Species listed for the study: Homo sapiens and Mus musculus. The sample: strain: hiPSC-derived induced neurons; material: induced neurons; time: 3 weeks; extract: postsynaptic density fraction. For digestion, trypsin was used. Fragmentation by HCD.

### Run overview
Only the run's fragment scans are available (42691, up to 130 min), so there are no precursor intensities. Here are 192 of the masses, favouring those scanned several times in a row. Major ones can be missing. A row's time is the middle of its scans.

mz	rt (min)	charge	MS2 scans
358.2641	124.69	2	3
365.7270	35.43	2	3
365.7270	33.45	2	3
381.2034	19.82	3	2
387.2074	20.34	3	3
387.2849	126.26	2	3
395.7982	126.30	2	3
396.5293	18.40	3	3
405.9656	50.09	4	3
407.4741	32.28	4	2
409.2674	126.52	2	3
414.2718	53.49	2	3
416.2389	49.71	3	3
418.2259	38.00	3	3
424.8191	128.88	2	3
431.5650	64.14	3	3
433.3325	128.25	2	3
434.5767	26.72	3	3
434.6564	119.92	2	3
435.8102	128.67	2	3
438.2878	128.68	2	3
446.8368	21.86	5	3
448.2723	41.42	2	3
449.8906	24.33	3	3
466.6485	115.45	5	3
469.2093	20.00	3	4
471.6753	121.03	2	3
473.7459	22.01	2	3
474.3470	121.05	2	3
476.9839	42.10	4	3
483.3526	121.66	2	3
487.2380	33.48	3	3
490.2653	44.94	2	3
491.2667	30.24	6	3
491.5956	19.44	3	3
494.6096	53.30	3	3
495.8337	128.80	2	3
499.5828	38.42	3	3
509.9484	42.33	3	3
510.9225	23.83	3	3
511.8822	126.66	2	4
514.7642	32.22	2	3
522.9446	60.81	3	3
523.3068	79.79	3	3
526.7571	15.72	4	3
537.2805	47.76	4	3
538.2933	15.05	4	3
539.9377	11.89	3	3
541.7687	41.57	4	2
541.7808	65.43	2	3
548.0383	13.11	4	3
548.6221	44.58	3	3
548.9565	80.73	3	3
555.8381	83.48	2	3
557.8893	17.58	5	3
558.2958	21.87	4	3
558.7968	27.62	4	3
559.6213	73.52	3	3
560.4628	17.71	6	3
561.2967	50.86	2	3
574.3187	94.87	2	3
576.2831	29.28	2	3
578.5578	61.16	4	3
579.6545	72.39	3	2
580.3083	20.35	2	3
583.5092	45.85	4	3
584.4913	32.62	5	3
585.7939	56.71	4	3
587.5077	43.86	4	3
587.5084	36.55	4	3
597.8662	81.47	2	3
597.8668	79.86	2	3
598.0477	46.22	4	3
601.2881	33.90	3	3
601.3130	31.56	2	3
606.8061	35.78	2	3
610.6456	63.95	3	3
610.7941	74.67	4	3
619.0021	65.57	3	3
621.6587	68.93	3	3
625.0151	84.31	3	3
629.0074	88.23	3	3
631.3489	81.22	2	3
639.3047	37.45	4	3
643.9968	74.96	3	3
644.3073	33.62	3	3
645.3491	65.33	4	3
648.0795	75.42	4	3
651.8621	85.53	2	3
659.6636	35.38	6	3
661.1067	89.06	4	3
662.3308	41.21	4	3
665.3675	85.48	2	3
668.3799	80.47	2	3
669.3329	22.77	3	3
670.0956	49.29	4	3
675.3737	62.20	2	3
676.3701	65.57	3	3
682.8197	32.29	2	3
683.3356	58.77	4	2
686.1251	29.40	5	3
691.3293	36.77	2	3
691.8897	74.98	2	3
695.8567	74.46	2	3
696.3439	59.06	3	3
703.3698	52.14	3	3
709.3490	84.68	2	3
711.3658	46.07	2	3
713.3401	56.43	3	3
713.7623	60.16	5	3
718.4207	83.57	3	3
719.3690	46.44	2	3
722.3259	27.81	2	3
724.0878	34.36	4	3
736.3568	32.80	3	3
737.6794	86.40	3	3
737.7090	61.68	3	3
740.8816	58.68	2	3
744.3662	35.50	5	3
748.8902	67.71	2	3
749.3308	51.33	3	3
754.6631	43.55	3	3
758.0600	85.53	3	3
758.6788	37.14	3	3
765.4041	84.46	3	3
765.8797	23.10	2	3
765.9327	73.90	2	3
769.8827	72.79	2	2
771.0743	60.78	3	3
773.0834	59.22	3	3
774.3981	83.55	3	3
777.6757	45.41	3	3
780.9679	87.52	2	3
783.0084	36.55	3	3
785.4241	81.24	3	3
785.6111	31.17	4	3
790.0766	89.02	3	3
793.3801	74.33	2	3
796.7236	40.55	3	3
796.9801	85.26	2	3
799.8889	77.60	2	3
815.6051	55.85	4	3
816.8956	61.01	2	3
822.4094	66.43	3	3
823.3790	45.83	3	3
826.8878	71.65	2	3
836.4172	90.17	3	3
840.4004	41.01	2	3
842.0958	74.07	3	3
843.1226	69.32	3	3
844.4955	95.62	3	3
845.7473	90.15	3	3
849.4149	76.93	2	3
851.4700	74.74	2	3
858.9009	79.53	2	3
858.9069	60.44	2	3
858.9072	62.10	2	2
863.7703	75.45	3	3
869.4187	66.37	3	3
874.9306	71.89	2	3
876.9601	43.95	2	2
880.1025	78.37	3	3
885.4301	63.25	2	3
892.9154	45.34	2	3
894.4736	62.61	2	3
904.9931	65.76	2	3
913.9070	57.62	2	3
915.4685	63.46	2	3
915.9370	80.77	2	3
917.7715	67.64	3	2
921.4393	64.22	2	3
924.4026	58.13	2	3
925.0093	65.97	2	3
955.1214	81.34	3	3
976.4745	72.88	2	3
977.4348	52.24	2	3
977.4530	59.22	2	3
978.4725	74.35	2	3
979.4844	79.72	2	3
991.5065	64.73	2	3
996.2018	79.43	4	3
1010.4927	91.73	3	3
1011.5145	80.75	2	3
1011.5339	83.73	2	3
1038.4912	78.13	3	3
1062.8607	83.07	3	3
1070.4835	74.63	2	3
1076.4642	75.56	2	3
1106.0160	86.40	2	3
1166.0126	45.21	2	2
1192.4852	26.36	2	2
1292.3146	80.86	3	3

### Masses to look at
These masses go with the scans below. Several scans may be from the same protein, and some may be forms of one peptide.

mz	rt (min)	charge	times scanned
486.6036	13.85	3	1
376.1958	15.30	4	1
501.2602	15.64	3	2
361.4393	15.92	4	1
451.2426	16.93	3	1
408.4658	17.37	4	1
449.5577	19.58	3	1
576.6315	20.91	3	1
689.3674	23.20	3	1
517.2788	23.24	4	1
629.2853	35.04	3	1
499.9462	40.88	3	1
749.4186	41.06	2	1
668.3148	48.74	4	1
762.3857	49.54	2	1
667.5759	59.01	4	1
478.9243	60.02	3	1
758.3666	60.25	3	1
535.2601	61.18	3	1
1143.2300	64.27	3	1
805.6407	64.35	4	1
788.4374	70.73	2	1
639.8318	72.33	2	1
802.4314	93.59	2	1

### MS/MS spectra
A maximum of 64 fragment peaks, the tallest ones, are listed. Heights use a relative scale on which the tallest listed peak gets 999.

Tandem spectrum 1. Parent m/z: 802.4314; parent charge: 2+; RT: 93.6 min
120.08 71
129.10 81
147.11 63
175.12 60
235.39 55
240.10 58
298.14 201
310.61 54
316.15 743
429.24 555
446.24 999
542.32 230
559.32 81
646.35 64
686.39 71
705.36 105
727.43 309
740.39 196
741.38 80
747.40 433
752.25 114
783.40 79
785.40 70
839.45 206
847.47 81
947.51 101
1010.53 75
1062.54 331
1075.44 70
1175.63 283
Candidates:
1. (+27.99)-SSLLLDTVTSIPSSR, favoured
Protein: Microtubule-associated protein 1A (MAP1A, P78559), if the peptide is right
Fragment ions: y1 = 175.12 | y4 = 446.24 | y5 = 559.32 | y6 = 646.35 | y7 = 747.40 | y9 = 947.51 | y10 = 1062.54 | y11 = 1175.63 | b3 = 316.15 | b4 = 429.24 | b5 = 542.32 | b3-H2O = 298.14 | b7-H2O = 740.39 | b8-H2O = 839.45

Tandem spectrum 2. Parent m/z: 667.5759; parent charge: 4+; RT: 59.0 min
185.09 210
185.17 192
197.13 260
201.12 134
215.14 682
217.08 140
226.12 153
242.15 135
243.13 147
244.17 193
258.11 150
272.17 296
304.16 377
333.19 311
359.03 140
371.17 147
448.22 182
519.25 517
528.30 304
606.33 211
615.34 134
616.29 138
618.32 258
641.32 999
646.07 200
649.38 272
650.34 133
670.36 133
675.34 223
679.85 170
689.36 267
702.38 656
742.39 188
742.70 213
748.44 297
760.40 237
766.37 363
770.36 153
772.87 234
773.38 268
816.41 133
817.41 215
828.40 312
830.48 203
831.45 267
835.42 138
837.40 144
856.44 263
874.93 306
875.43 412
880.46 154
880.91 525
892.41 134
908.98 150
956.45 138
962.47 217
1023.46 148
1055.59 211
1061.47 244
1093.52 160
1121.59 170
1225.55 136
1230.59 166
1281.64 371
Candidates:
1. SPWASDFKDFQESSPQKGLEVER, secure
Protein: Microtubule-associated protein 1A (MAP1A, P78559)
Fragment ions: y2 = 304.16 | y6 = 702.38 | y7 = 830.48 | y9 = 1055.59 | y9 2+ = 528.30 | y12 2+ = 679.85 | y14 2+ = 817.41 | y15 2+ = 874.93 | y17 3+ = 675.34 | y19 3+ = 742.70 | y20 3+ = 766.37 | y21 3+ = 828.40 | b2 = 185.09 | b3 = 371.17 | y11-H2O 2+ = 606.33 | y15 2+ M+1 = 875.43

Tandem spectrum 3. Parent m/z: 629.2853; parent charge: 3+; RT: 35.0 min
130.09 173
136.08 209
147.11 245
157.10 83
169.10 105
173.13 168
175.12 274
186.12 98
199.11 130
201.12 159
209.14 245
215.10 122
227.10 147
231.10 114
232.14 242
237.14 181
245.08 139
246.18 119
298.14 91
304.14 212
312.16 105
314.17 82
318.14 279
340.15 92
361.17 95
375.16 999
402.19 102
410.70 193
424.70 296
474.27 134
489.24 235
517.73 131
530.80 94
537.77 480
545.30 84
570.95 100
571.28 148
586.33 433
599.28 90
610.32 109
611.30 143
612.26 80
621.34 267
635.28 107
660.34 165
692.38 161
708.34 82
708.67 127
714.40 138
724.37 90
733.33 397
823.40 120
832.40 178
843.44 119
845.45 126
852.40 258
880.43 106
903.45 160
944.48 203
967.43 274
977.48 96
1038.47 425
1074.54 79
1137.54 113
Candidates:
1. HVC(+57.02)THNVADC(+57.02)AFLEGR, secure
Protein: Plexin-A1 (PLXNA1, Q9UIW2)
Fragment ions: y1 = 175.12 | y2 = 232.14 | y4 = 474.27 | y5 = 621.34 | y6 = 692.38 | y7 = 852.40 | y8 = 967.43 | y9 = 1038.47 | y10 = 1137.54 | b2 = 237.14 | b5 = 635.28 | b5 2+ = 318.14 | b6 2+ = 375.16 | b7 2+ = 424.70 | b9 2+ = 517.73 | a2 = 209.14

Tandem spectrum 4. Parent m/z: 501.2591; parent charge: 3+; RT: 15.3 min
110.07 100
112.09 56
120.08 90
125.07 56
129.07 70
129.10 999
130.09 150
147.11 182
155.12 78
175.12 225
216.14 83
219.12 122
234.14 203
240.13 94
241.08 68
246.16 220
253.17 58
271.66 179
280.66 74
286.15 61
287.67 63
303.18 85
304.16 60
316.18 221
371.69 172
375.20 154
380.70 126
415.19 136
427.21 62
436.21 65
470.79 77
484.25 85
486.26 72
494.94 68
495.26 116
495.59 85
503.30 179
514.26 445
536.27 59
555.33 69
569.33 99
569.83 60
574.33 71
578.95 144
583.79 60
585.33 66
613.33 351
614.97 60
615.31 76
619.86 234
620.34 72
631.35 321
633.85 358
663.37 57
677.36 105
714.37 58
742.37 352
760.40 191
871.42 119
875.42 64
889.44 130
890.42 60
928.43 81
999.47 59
Candidates:
1. REEVVEEGAKEAR, secure
Protein: Microtubule-associated protein 1A (MAP1A, P78559)
Fragment ions: y1 = 175.12 | y2 = 246.16 | y3 = 375.20 | y4 = 503.30 | y5 = 574.33 | y5 2+ = 287.67 | y6 = 631.35 | y6 2+ = 316.18 | y7 = 760.40 | y7 2+ = 380.70 | y8 = 889.44 | b2 = 286.15 | b3 = 415.19 | b4 = 514.26 | b5 = 613.33 | b6 = 742.37 | b6 2+ = 371.69 | b7 = 871.42 | b7 2+ = 436.21 | b8 = 928.43 | b9 = 999.47 | y4-NH3 = 486.26 | b7-H2O 2+ = 427.21 | parent-H2O 3+ = 495.26 | parent-NH3 3+ = 495.59 | internal GA = 129.07 | R-NH3 immonium = 112.09

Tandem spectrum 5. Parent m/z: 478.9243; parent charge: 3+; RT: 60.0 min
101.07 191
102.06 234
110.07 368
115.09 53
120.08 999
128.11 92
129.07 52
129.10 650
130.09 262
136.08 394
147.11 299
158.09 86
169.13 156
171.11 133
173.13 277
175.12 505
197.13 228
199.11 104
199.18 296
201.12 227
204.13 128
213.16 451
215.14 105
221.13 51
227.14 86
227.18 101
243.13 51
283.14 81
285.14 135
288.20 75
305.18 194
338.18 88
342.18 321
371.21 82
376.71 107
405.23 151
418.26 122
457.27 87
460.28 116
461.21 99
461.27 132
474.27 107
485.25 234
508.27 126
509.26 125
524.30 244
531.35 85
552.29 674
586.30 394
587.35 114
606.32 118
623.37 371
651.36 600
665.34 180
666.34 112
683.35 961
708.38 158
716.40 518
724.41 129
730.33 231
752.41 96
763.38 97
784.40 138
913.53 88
Candidates:
1. RFTFVTPTFYR, secure
Protein: Plexin-A1 (PLXNA1, Q9UIW2)
Fragment ions: y1 = 175.12 | y2 = 338.18 | y3 = 485.25 | y4 = 586.30 | y5 = 683.35 | y5 2+ = 342.18 | y6 = 784.40 | b3 = 405.23 | b4 = 552.29 | b5 = 651.36 | b6 = 752.41 | b6 2+ = 376.71 | y1-NH3 = 158.09 | y5-H2O = 665.34 | a4 = 524.30 | a5 = 623.37 | a6 = 724.41 | internal TP-CO = 171.11 | internal VT-CO = 173.13 | internal TP = 199.11 | internal VT = 201.12 | F immonium = 120.08 | Y immonium = 136.08

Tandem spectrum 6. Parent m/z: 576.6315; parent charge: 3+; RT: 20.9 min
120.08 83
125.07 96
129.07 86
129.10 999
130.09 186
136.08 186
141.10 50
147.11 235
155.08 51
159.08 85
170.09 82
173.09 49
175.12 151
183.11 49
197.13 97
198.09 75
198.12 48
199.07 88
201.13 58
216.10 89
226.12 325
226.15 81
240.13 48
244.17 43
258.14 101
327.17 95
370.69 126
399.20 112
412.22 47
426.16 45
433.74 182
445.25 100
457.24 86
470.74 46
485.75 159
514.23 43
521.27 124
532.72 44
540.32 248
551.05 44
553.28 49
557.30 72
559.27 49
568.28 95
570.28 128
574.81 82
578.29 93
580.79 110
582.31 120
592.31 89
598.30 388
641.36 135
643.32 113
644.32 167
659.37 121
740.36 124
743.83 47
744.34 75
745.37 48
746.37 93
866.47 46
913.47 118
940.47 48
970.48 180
Candidates:
1. GEKELSSEPQTPPAQK selected as M+2, probable
Protein: Microtubule-associated protein 1A (MAP1A, P78559)
Fragment ions: y1 = 147.11 | y5 = 540.32 | y6 = 641.36 | y8 = 866.47 | y8 2+ = 433.74 | b5 = 557.30 | b6 = 644.32 | y1-H2O = 129.10 | y1-NH3 = 130.09 | y2-NH3 = 258.14 | a2 = 159.08 | parent-NH3 3+ = 570.28 | internal PQT = 327.17 | internal PQTPP = 521.27 | internal PQTPPA = 592.31

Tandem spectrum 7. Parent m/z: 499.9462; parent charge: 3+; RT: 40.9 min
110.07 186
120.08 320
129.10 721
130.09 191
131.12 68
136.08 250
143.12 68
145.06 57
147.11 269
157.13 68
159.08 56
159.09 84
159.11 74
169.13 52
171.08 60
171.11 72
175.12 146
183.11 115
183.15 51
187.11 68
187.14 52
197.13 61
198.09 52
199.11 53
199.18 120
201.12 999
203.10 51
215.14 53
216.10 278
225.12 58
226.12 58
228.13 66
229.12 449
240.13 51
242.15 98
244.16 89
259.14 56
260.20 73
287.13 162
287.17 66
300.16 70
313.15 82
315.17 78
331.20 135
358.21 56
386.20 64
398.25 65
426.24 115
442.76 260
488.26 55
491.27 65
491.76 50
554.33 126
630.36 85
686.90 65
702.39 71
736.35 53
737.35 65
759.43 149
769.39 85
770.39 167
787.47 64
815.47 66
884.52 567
Candidates:
1. DLASGAVPTNLKPSK, probable
Protein: Microtubule-associated protein 1A (MAP1A, P78559)
Fragment ions: y1 = 147.11 | y3 = 331.20 | y7 = 787.47 | y8 = 884.52 | y8 2+ = 442.76 | b2 = 229.12 | b3 = 300.16 | y1-H2O = 129.10 | y1-NH3 = 130.09 | a2 = 201.12 | internal ASG-H2O = 198.09 | internal ASG = 216.10 | internal GAV = 228.13 | internal ASGA = 287.13 | internal PTN = 313.15 | internal SGAV = 315.17 | internal PTNL = 426.24 | internal PTNLK = 554.33

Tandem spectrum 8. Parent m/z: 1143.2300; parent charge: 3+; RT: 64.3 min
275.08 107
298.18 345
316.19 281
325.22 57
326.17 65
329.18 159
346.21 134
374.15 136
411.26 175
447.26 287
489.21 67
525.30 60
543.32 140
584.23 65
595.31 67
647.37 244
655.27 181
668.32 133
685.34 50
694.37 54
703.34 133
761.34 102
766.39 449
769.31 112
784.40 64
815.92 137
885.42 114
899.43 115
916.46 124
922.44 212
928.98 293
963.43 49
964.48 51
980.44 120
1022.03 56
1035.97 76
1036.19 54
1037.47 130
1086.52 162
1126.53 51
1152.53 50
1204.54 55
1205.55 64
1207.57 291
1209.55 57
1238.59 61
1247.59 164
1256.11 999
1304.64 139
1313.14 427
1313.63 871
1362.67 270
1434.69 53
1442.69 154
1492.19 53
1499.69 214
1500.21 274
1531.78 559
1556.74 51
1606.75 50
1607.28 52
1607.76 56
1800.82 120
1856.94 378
Candidates:
1. TLTLNC(+57.02)VNPENENAPEVPVKGLDC(+57.02)DTVTQAK selected as M+1, secure
Protein: Plexin-A1 (PLXNA1, Q9UIW2)
Fragment ions: y3 = 346.21 | y4 = 447.26 | y6 = 647.37 | y8 = 922.44 | y9 = 1037.47 | y11 = 1207.57 | y12 2+ = 668.32 | y14 = 1531.78 | y14 2+ = 766.39 | y15 2+ = 815.92 | y17 = 1856.94 | y17 2+ = 928.98 | y18 2+ = 964.48 | y23 2+ = 1256.11 | y24 2+ = 1313.14 | y25 2+ = 1362.67 | y26 2+ = 1442.69 | y29 2+ = 1606.75 | b3 = 316.19 | b5 = 543.32 | b6 = 703.34 | b8 = 916.46 | b13 = 1499.69 | y3-NH3 = 329.18 | y23-NH3 2+ = 1247.59 | y24-NH3 2+ = 1304.64 | b3-H2O = 298.18 | b4-H2O = 411.26 | b5-H2O = 525.30 | b6-H2O = 685.34 | b7-H2O = 784.40 | b8-NH3 = 899.43 | b11-H2O = 1238.59 | internal NC(+57.02) = 275.08 | internal PVK = 325.22 | internal PEV = 326.17 | internal NC(+57.02)V = 374.15 | internal TLNC(+57.02) = 489.21 | internal PENEN = 584.23 | internal PENENA = 655.27 | y24 2+ M+1 = 1313.63

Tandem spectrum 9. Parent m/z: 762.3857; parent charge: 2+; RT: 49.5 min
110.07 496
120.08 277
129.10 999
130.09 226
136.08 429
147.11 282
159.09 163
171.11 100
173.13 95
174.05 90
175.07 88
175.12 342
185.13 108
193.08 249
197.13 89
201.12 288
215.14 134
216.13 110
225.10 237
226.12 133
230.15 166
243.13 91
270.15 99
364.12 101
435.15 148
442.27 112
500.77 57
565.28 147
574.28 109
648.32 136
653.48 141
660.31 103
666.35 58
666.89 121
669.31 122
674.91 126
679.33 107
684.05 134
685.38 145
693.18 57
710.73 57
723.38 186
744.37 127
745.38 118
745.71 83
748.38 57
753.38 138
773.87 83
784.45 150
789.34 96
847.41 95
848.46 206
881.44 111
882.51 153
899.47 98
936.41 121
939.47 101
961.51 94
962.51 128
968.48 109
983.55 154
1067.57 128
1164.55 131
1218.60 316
Candidates:
1. SKLEQVVDTM(+15.99)ALSS, secure
Protein: Plexin-A1 (PLXNA1, Q9UIW2)
Fragment ions: y2 = 193.08 | b2 = 216.13 | b6 = 685.38 | b7 = 784.45 | b8 = 899.47 | b9 2+ = 500.77 | b10 2+ = 574.28 | b11 = 1218.60 | b12 2+ = 666.35 | y2-H2O = 175.07 | b10-H2O 2+ = 565.28 | parent-H2O 2+ = 753.38

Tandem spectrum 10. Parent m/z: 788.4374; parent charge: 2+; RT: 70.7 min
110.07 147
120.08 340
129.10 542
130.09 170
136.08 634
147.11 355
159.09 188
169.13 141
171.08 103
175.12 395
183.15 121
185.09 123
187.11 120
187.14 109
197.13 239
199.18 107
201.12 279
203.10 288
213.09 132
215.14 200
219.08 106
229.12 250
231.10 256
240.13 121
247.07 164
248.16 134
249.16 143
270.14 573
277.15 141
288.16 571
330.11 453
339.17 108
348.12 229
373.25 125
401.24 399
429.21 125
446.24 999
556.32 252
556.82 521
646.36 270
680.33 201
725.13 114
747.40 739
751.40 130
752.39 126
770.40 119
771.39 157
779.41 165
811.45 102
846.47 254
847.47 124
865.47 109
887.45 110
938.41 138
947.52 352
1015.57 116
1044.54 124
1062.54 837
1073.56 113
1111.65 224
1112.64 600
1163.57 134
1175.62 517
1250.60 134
Candidates:
1. SSLLLDTVTSIPSSR, secure
Protein: Microtubule-associated protein 1A (MAP1A, P78559)
Fragment ions: y1 = 175.12 | y4 = 446.24 | y6 = 646.36 | y7 = 747.40 | y8 = 846.47 | y9 = 947.52 | y10 = 1062.54 | y11 = 1175.62 | b3 = 288.16 | b4 = 401.24 | y4-NH3 = 429.21 | y10-H2O = 1044.54 | b3-H2O = 270.14 | b8-H2O = 811.45 | a4 = 373.25 | internal PS = 185.09 | internal SL = 201.12 | internal LD = 229.12

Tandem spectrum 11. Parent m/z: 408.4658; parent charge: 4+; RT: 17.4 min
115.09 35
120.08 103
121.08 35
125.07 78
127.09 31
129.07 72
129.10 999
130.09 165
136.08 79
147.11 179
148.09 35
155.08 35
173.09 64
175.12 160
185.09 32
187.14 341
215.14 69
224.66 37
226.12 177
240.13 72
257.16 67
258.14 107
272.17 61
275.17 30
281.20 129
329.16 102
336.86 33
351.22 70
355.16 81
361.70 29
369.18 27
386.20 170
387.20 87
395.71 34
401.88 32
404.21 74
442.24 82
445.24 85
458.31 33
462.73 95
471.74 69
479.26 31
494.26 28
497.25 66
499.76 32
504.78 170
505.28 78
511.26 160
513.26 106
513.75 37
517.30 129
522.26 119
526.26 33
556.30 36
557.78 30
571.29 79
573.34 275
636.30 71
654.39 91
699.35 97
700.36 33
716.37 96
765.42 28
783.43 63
Candidates:
1. GRDLEQKDTALEQK, secure
Protein: Microtubule-associated protein 1A (MAP1A, P78559)
Fragment ions: y1 = 147.11 | y2 = 275.17 | y3 = 404.21 | y4 = 517.30 | b3 = 329.16 | b4 = 442.24 | b5 = 571.29 | b6 = 699.35 | b8 2+ = 471.74 | b9 2+ = 522.26 | b10 2+ = 557.78 | y1-H2O = 129.10 | y1-NH3 = 130.09 | y2-H2O = 257.16 | y2-NH3 = 258.14 | y3-H2O = 386.20 | y12-H2O 2+ = 700.36 | b8-H2O 2+ = 462.73 | b9-H2O 2+ = 513.26 | b9-NH3 2+ = 513.75

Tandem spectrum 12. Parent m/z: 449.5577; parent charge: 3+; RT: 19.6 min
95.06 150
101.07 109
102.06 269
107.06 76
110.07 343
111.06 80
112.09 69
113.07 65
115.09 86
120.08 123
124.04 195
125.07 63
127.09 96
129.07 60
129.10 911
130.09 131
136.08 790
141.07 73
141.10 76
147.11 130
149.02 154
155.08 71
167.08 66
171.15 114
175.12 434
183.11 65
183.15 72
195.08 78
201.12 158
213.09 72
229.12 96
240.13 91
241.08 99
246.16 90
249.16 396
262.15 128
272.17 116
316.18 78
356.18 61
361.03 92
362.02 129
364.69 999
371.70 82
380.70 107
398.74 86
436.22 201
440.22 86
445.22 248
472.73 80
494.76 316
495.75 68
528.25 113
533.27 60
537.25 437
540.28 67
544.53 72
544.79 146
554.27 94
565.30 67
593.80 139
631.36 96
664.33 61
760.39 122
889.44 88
Candidates:
1. EEVVEEGAKEAR selected as M+1, secure
Protein: Microtubule-associated protein 1A (MAP1A, P78559)
Fragment ions: y1 = 175.12 | y2 = 246.16 | y6 = 631.36 | y6 2+ = 316.18 | y7 = 760.39 | y7 2+ = 380.70 | y8 = 889.44 | y8 2+ = 445.22 | y9 2+ = 494.76 | y7-H2O 2+ = 371.70 | y8-H2O 2+ = 436.22 | b2-H2O = 241.08 | a1 = 102.06 | R-NH3 immonium = 112.09

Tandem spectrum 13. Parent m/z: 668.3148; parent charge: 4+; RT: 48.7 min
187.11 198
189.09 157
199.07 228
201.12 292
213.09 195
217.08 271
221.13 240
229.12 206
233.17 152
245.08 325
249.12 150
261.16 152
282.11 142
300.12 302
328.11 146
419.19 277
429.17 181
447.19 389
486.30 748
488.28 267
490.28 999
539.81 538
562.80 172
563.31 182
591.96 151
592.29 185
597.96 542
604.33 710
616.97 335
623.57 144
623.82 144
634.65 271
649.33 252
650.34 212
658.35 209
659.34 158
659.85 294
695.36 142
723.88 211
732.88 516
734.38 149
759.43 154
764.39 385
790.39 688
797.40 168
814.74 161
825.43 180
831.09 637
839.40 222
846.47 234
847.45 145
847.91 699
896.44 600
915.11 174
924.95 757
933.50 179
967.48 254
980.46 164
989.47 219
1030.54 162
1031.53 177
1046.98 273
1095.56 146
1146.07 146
Candidates:
1. ESTFLDEGPDDEQEVPLREHATR, secure
Protein: Microtubule-associated protein 1A (MAP1A, P78559)
Fragment ions: y8 2+ = 490.28 | y9 2+ = 539.81 | y10 2+ = 604.33 | y12 2+ = 732.88 | y13 2+ = 790.39 | y14 2+ = 847.91 | y15 2+ = 896.44 | y15 3+ = 597.96 | y16 2+ = 924.95 | y16 3+ = 616.97 | y17 2+ = 989.47 | y18 2+ = 1046.98 | b2 = 217.08 | y11-NH3 2+ = 659.85 | y12-H2O 2+ = 723.88 | y14-NH3 2+ = 839.40 | y17-H2O 2+ = 980.46 | b2-H2O = 199.07 | b3-H2O = 300.12 | b4-H2O = 447.19 | a2 = 189.09 | internal LD-CO = 201.12 | internal PD = 213.09 | internal TF-CO = 221.13 | internal LD = 229.12 | internal DE = 245.08 | internal TF = 249.12 | internal PDD = 328.11

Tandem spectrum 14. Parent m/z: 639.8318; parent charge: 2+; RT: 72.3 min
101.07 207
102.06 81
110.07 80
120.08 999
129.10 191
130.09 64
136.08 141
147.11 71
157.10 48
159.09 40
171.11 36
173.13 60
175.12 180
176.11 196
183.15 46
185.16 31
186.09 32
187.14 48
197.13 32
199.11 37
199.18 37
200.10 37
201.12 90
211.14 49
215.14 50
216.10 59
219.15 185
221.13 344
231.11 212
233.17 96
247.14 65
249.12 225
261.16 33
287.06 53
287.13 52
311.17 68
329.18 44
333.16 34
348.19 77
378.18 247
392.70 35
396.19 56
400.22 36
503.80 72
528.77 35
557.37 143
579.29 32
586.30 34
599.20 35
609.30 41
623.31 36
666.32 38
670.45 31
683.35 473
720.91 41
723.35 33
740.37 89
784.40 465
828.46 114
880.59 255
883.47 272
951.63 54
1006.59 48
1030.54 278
Relative to scan 5, this peptide measures about 156.10 Da lighter. The peaks in common include that scan's y1, y4, y5 and y6. Moved by the same mass: that scan's b3 to 249.12 (b2 here), b4 to 396.19 (b3 here).
Candidates:
1. FTFVTPTFYR, secure
Protein: Plexin-A1 (PLXNA1, Q9UIW2)
Fragment ions: y1 = 175.12 | y4 = 586.30 | y5 = 683.35 | y6 = 784.40 | y6 2+ = 392.70 | y7 = 883.47 | y8 = 1030.54 | b2 = 249.12 | b3 = 396.19 | y5-NH3 = 666.32 | b2-H2O = 231.11 | b3-H2O = 378.18 | a2 = 221.13 | internal TP-CO = 171.11 | internal TP = 199.11 | internal FV-CO = 219.15 | internal FV = 247.14 | internal TFV = 348.19 | F immonium = 120.08 | Y immonium = 136.08
Further peaks fit a co-eluting peptide: LSQAPLLPSLLK (2+), giving y1 = 147.11 | b2 = 201.12 | b3 = 329.18 | b4 = 400.22 | y5 = 557.37 | y6 = 670.45 | y8 = 880.59 | y9 = 951.63

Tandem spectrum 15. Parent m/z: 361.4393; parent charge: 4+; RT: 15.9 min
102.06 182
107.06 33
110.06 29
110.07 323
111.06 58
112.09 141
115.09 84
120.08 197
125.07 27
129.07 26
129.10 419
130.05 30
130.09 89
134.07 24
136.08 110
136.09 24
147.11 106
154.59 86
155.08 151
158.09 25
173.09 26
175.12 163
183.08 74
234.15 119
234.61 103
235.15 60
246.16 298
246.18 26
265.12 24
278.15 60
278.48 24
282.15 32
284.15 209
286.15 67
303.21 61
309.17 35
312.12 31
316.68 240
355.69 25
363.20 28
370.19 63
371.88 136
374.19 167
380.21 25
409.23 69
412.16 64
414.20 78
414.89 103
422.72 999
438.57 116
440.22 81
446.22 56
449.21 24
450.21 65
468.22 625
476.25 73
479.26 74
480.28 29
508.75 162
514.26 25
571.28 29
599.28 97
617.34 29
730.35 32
Candidates:
1. EAERLPDRTEAR, secure
Protein: Microtubule-associated protein 1A (MAP1A, P78559)
Fragment ions: y1 = 175.12 | y2 = 246.16 | y4 = 476.25 | y5 2+ = 316.68 | y6 2+ = 374.19 | y7 2+ = 422.72 | y7 3+ = 282.15 | y8 2+ = 479.26 | y9 3+ = 371.88 | y10 3+ = 414.89 | y11 3+ = 438.57 | y1-NH3 = 158.09 | y6-NH3 = 730.35 | y7-NH3 2+ = 414.20 | b2-H2O = 183.08 | b3-H2O = 312.12 | b4-H2O = 468.22 | b4-H2O 2+ = 234.61 | a1 = 102.06 | a2 = 173.09 | internal ER = 286.15 | internal PDRTE = 599.28 | R-NH3 immonium = 112.09

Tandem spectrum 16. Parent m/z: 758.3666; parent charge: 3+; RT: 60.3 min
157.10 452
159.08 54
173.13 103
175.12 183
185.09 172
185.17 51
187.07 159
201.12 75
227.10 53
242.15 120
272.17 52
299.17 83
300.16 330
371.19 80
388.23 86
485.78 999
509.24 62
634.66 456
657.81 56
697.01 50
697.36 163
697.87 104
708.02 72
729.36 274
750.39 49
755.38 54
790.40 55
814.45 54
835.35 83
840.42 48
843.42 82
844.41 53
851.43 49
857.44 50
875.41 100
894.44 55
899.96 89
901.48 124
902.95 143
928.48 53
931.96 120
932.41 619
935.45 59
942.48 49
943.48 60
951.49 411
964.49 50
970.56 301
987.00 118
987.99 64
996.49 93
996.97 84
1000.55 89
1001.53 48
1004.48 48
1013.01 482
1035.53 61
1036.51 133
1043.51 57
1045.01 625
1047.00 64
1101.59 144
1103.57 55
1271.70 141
Candidates:
1. SPPELGERPDELGFVM(+15.99)DNVR, probable
Protein: Plexin-A1 (PLXNA1, Q9UIW2)
Fragment ions: y1 = 175.12 | y3 = 388.23 | y15 2+ = 875.41 | y16 2+ = 931.96 | y17 2+ = 996.49 | y18 2+ = 1045.01 | y18 3+ = 697.01 | y19 3+ = 729.36 | b2 = 185.09 | y8-H2O = 935.45 | y15-CH4SO 2+ = 843.42 | y16-CH4SO 2+ = 899.96 | y18-CH4SO 2+ = 1013.01 | a2 = 157.10 | internal ELG = 300.16

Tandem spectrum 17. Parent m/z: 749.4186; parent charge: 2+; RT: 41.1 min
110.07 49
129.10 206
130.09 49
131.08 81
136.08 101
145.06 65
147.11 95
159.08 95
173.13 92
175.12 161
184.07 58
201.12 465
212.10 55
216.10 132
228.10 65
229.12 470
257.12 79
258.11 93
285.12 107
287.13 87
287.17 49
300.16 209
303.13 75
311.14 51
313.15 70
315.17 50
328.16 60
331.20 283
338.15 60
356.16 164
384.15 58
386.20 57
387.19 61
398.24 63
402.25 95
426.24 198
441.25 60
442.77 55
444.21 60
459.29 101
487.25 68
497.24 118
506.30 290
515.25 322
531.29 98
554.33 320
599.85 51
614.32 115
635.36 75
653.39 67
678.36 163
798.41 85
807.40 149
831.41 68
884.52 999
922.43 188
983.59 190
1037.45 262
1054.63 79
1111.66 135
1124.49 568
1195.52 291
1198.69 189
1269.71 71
Same neutral mass as scan 7, at another charge and at about the same time. Recurring here: scan 7's b2, b3, y1, y3, y8 and y8 2+.
Candidates:
1. DLASGAVPTNLKPSK, secure
Protein: Microtubule-associated protein 1A (MAP1A, P78559)
Fragment ions: y1 = 147.11 | y3 = 331.20 | y4 = 459.29 | y8 = 884.52 | y8 2+ = 442.77 | y9 = 983.59 | y10 = 1054.63 | y11 = 1111.66 | y12 = 1198.69 | y12 2+ = 599.85 | y13 = 1269.71 | y13 2+ = 635.36 | b2 = 229.12 | b3 = 300.16 | b4 = 387.19 | b5 = 444.21 | b6 = 515.25 | b7 = 614.32 | y1-H2O = 129.10 | y1-NH3 = 130.09 | b6-H2O = 497.24 | a2 = 201.12 | a6 = 487.25 | internal AS-CO = 131.08 | internal SG = 145.06 | internal AS = 159.08 | internal TN = 216.10 | internal ASGA = 287.13 | internal PTN = 313.15 | internal SGAV = 315.17 | internal PTNLK = 554.33

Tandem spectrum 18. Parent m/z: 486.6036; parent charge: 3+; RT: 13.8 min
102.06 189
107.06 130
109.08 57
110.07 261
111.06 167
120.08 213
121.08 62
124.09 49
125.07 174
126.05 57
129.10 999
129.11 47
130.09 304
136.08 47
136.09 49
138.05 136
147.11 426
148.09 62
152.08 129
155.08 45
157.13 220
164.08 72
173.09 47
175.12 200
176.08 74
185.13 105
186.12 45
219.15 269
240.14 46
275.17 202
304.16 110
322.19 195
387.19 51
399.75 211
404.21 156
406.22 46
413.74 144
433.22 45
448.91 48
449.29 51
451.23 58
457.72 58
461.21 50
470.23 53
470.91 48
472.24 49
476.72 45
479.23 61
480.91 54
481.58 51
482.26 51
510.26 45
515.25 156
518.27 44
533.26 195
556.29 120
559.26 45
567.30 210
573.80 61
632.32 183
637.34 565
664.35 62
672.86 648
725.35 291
Candidates:
1. LAKREEVVEEGAK, secure
Protein: Microtubule-associated protein 1A (MAP1A, P78559)
Fragment ions: y1 = 147.11 | y3 = 275.17 | y4 = 404.21 | y5 = 533.26 | y6 = 632.32 | y11 2+ = 637.34 | y12 2+ = 672.86 | y12 3+ = 448.91 | b2 = 185.13 | b7 2+ = 413.74 | y1-H2O = 129.10 | y1-NH3 = 130.09 | y5-H2O = 515.25 | y12-NH3 2+ = 664.35 | a2 = 157.13 | E immonium = 102.06

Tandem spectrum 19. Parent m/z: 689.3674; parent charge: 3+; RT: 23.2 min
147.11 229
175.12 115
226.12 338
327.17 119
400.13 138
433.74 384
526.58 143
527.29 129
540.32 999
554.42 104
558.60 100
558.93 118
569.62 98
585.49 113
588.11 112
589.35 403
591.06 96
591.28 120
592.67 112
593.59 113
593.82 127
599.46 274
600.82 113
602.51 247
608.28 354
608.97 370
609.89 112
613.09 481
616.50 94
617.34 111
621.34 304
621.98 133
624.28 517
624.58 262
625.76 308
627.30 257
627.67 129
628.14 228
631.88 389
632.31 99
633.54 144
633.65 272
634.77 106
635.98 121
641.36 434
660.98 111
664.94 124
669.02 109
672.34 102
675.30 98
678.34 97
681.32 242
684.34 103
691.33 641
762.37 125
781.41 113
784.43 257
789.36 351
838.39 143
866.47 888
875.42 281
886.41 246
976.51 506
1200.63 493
Candidates:
1. AIRGEKELSSEPQTPPAQK, probable
Protein: Microtubule-associated protein 1A (MAP1A, P78559)
Fragment ions: y1 = 147.11 | y5 = 540.32 | y6 = 641.36 | y8 = 866.47 | y8 2+ = 433.74 | b5 = 527.29 | b7 = 784.43 | b11 = 1200.63 | b11 2+ = 600.82 | internal PQT = 327.17

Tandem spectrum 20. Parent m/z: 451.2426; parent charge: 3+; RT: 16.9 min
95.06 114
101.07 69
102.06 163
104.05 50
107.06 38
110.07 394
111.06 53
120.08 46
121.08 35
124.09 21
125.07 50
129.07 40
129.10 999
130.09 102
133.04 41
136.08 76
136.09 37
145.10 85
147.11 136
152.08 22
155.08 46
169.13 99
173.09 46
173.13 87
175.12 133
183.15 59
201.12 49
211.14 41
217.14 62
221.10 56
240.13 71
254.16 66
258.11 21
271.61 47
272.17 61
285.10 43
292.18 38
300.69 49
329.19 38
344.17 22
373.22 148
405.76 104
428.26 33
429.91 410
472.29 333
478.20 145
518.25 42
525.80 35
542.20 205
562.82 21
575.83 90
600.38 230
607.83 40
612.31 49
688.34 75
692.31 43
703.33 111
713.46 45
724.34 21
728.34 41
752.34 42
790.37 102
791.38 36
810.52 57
Candidates:
1. HM(+15.99)QEPLKVTPR, secure
Protein: Microtubule-associated protein 1A (MAP1A, P78559)
Fragment ions: y1 = 175.12 | y2 = 272.17 | y3 = 373.22 | y4 = 472.29 | y5 = 600.38 | y5 2+ = 300.69 | y6 = 713.46 | y7 = 810.52 | y7 2+ = 405.76 | y10 2+ = 607.83 | b2 = 285.10 | b4 = 542.20 | b4 2+ = 271.61 | b6 = 752.34 | y5-NH3 2+ = 292.18 | y9-NH3 2+ = 525.80 | y10-CH4SO 2+ = 575.83 | b2-CH4SO = 221.10 | b4-CH4SO = 478.20 | b6-CH4SO = 688.34 | a6 = 724.34 | parent-CH4SO 3+ = 429.91 | Q immonium = 101.07 | E immonium = 102.06 | M immonium = 104.05 | H immonium = 110.07

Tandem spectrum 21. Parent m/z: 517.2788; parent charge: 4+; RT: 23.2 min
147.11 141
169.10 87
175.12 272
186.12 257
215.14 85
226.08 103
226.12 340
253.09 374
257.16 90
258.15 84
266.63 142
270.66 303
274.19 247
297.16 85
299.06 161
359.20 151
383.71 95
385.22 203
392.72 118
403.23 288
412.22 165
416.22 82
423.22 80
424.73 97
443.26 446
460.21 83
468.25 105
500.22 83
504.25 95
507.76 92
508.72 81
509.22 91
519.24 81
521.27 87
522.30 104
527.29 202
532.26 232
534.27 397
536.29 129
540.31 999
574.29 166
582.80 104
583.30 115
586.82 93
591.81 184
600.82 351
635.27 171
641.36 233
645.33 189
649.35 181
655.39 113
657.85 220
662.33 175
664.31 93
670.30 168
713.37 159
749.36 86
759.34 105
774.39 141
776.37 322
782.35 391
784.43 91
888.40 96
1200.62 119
Same neutral mass as scan 19, at another charge and at about the same time. Recurring here: scan 19's b5, b7, b11, b11 2+, y1, y5 and y6.
Candidates:
1. AIRGEKELSSEPQTPPAQK, secure
Protein: Microtubule-associated protein 1A (MAP1A, P78559)
Fragment ions: y1 = 147.11 | y4 = 443.26 | y5 = 540.31 | y5 2+ = 270.66 | y6 = 641.36 | y7 2+ = 385.22 | b5 = 527.29 | b6 = 655.39 | b7 = 784.43 | b7 2+ = 392.72 | b10 2+ = 536.29 | b11 = 1200.62 | b11 2+ = 600.82 | b12 2+ = 649.35 | b13 2+ = 713.37 | b16 3+ = 574.29 | y2-NH3 = 258.15 | y8-H2O 2+ = 424.73 | b7-H2O 2+ = 383.71 | b11-H2O 2+ = 591.81 | internal PAQ = 297.16 | internal PQTPP = 521.27
Further peaks fit a co-eluting peptide: KQQM(+15.99)LENQMEVR (3+), giving y1 = 175.12 | b2 = 257.16 | y2 = 274.19 | y3 = 403.23 | b4 = 532.26 | y4 = 534.27 | b5 = 645.33 | y5 = 662.33 | b6 = 774.39 | y6 = 776.37

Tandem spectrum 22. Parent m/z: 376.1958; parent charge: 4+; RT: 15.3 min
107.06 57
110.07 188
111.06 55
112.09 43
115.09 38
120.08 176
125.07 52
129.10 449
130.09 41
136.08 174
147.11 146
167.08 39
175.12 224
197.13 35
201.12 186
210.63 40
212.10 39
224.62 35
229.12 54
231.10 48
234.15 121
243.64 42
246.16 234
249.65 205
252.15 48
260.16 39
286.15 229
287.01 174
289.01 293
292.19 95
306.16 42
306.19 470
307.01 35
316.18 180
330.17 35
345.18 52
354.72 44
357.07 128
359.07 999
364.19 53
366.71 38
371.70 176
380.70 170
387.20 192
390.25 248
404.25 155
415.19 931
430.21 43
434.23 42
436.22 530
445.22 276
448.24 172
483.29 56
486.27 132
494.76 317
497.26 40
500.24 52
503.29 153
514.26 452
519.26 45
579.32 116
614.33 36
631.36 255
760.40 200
Same neutral mass as scan 4, in a different charge state and at about the same time. Shared peaks include scan 4's b7 2+, y1, y2, y4, y6, y6 2+, y7 and y7 2+.
Candidates:
1. REEVVEEGAKEAR, secure
Protein: Microtubule-associated protein 1A (MAP1A, P78559)
Fragment ions: y1 = 175.12 | y2 = 246.16 | y4 = 503.29 | y4 2+ = 252.15 | y6 = 631.36 | y6 2+ = 316.18 | y7 = 760.40 | y7 2+ = 380.70 | y8 2+ = 445.22 | y9 2+ = 494.76 | y9 3+ = 330.17 | b2 = 286.15 | b3 = 415.19 | b4 = 514.26 | b6 2+ = 371.70 | b7 2+ = 436.22 | b9 2+ = 500.24 | y4-NH3 = 486.27 | y4-NH3 2+ = 243.64 | y6-NH3 = 614.33 | a3 = 387.20 | internal EV-CO = 201.12 | internal EV = 229.12 | R-NH3 immonium = 112.09

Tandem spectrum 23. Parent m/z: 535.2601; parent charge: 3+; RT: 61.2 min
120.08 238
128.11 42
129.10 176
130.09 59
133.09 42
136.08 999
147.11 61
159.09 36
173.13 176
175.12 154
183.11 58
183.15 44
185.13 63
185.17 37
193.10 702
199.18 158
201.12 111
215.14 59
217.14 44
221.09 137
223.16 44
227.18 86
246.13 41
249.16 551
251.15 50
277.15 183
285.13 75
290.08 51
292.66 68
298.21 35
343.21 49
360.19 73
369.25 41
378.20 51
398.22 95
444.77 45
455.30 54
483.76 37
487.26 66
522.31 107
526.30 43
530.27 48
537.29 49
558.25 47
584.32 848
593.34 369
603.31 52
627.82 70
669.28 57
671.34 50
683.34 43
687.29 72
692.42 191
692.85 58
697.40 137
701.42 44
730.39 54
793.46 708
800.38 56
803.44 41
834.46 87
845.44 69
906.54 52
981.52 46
Candidates:
1. GYEC(+57.02)LFHIPGSPAR, secure
Protein: Plexin-A1 (PLXNA1, Q9UIW2)
Fragment ions: y1 = 175.12 | y3 = 343.21 | y5 = 487.26 | y6 = 584.32 | y6 2+ = 292.66 | y7 = 697.40 | y8 = 834.46 | y9 = 981.52 | y11 2+ = 627.82 | b2 = 221.09 | y12-H2O 2+ = 683.34 | a2 = 193.10 | internal HI-CO = 223.16 | internal HI = 251.15 | internal FH = 285.13 | internal EC(+57.02) = 290.08 | internal LFH = 398.22 | internal C(+57.02)LFH = 558.25 | F immonium = 120.08 | Y immonium = 136.08

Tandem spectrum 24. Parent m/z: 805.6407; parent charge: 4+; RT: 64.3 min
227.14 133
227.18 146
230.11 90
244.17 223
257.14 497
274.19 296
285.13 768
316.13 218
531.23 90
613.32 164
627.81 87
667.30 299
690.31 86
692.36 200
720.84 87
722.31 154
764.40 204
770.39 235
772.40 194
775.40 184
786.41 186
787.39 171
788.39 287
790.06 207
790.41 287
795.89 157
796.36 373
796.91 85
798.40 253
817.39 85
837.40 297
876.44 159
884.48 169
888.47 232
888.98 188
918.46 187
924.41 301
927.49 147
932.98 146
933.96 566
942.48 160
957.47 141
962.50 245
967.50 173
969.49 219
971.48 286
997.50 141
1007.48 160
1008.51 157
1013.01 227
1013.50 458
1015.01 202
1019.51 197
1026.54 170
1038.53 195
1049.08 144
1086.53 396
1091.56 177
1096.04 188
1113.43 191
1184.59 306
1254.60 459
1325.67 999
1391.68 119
Candidates:
1. (+42.01)-LC(+57.02)SQYGTPVFSAPGHALHPGEPALGEAEER, outside chance
Protein: Microtubule-associated protein 1A (MAP1A, P78559), if the peptide is right
Fragment ions: y6 = 690.31 | y9 = 971.48 | y12 = 1254.60 | y12 2+ = 627.81 | y13 = 1391.68 | y15 2+ = 788.39 | y18 2+ = 933.96 | y19 2+ = 969.49 | y20 2+ = 1013.01 | y21 2+ = 1086.53 | y23 2+ = 1184.59 | y23 3+ = 790.06 | b2 = 316.13 | b4 = 531.23 | y17-H2O 2+ = 876.44 | internal PGHALH = 613.32

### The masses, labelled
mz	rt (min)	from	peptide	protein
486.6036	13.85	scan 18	LAKREEVVEEGAK	MAP1A
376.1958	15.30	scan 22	REEVVEEGAKEAR	MAP1A
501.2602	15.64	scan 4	REEVVEEGAKEAR	MAP1A
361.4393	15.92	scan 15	EAERLPDRTEAR	MAP1A
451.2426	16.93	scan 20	HM(+15.99)QEPLKVTPR	MAP1A
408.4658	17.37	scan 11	GRDLEQKDTALEQK	MAP1A
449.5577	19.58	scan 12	EEVVEEGAKEAR selected as M+1	MAP1A
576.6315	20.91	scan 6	GEKELSSEPQTPPAQK selected as M+2	MAP1A
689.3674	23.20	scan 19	AIRGEKELSSEPQTPPAQK	MAP1A
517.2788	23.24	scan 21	AIRGEKELSSEPQTPPAQK	MAP1A
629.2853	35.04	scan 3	HVC(+57.02)THNVADC(+57.02)AFLEGR	PLXNA1
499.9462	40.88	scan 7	DLASGAVPTNLKPSK	MAP1A
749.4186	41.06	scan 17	DLASGAVPTNLKPSK	MAP1A
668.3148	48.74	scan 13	ESTFLDEGPDDEQEVPLREHATR	MAP1A
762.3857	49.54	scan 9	SKLEQVVDTM(+15.99)ALSS	PLXNA1
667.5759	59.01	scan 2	SPWASDFKDFQESSPQKGLEVER	MAP1A
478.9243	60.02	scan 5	RFTFVTPTFYR	PLXNA1
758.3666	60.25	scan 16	SPPELGERPDELGFVM(+15.99)DNVR	PLXNA1
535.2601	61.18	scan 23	GYEC(+57.02)LFHIPGSPAR	PLXNA1
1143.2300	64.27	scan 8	TLTLNC(+57.02)VNPENENAPEVPVKGLDC(+57.02)DTVTQAK selected as M+1	PLXNA1
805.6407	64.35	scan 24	(+42.01)-LC(+57.02)SQYGTPVFSAPGHALHPGEPALGEAEER (only a guess)	MAP1A, if the peptide is right
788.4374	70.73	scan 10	SSLLLDTVTSIPSSR	MAP1A
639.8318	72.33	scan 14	FTFVTPTFYR	PLXNA1
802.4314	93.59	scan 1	(+27.99)-SSLLLDTVTSIPSSR (uncertain)	MAP1A, if the peptide is right

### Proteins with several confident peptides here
- Scans 2, 4, 6, 7, 10, 11, 12, 13, 15, 17, 18, 19, 20, 21 and 22: 12 peptides of Microtubule-associated protein 1A (MAP1A, P78559). These scans cover residues 298-312, 334-349, 491-509, 630-641, 684-694, 865-879, 1412-1425 and 1726-1771 of its 2803 residues. Scans 1 and 24 may belong here too.
- Scans 3, 5, 8, 9, 14, 16 and 23: 7 peptides of Plexin-A1 (PLXNA1, Q9UIW2). These scans cover residues 684-699, 741-754, 955-965, 1115-1134, 1502-1532 and 1883-1896 of its 1896 residues.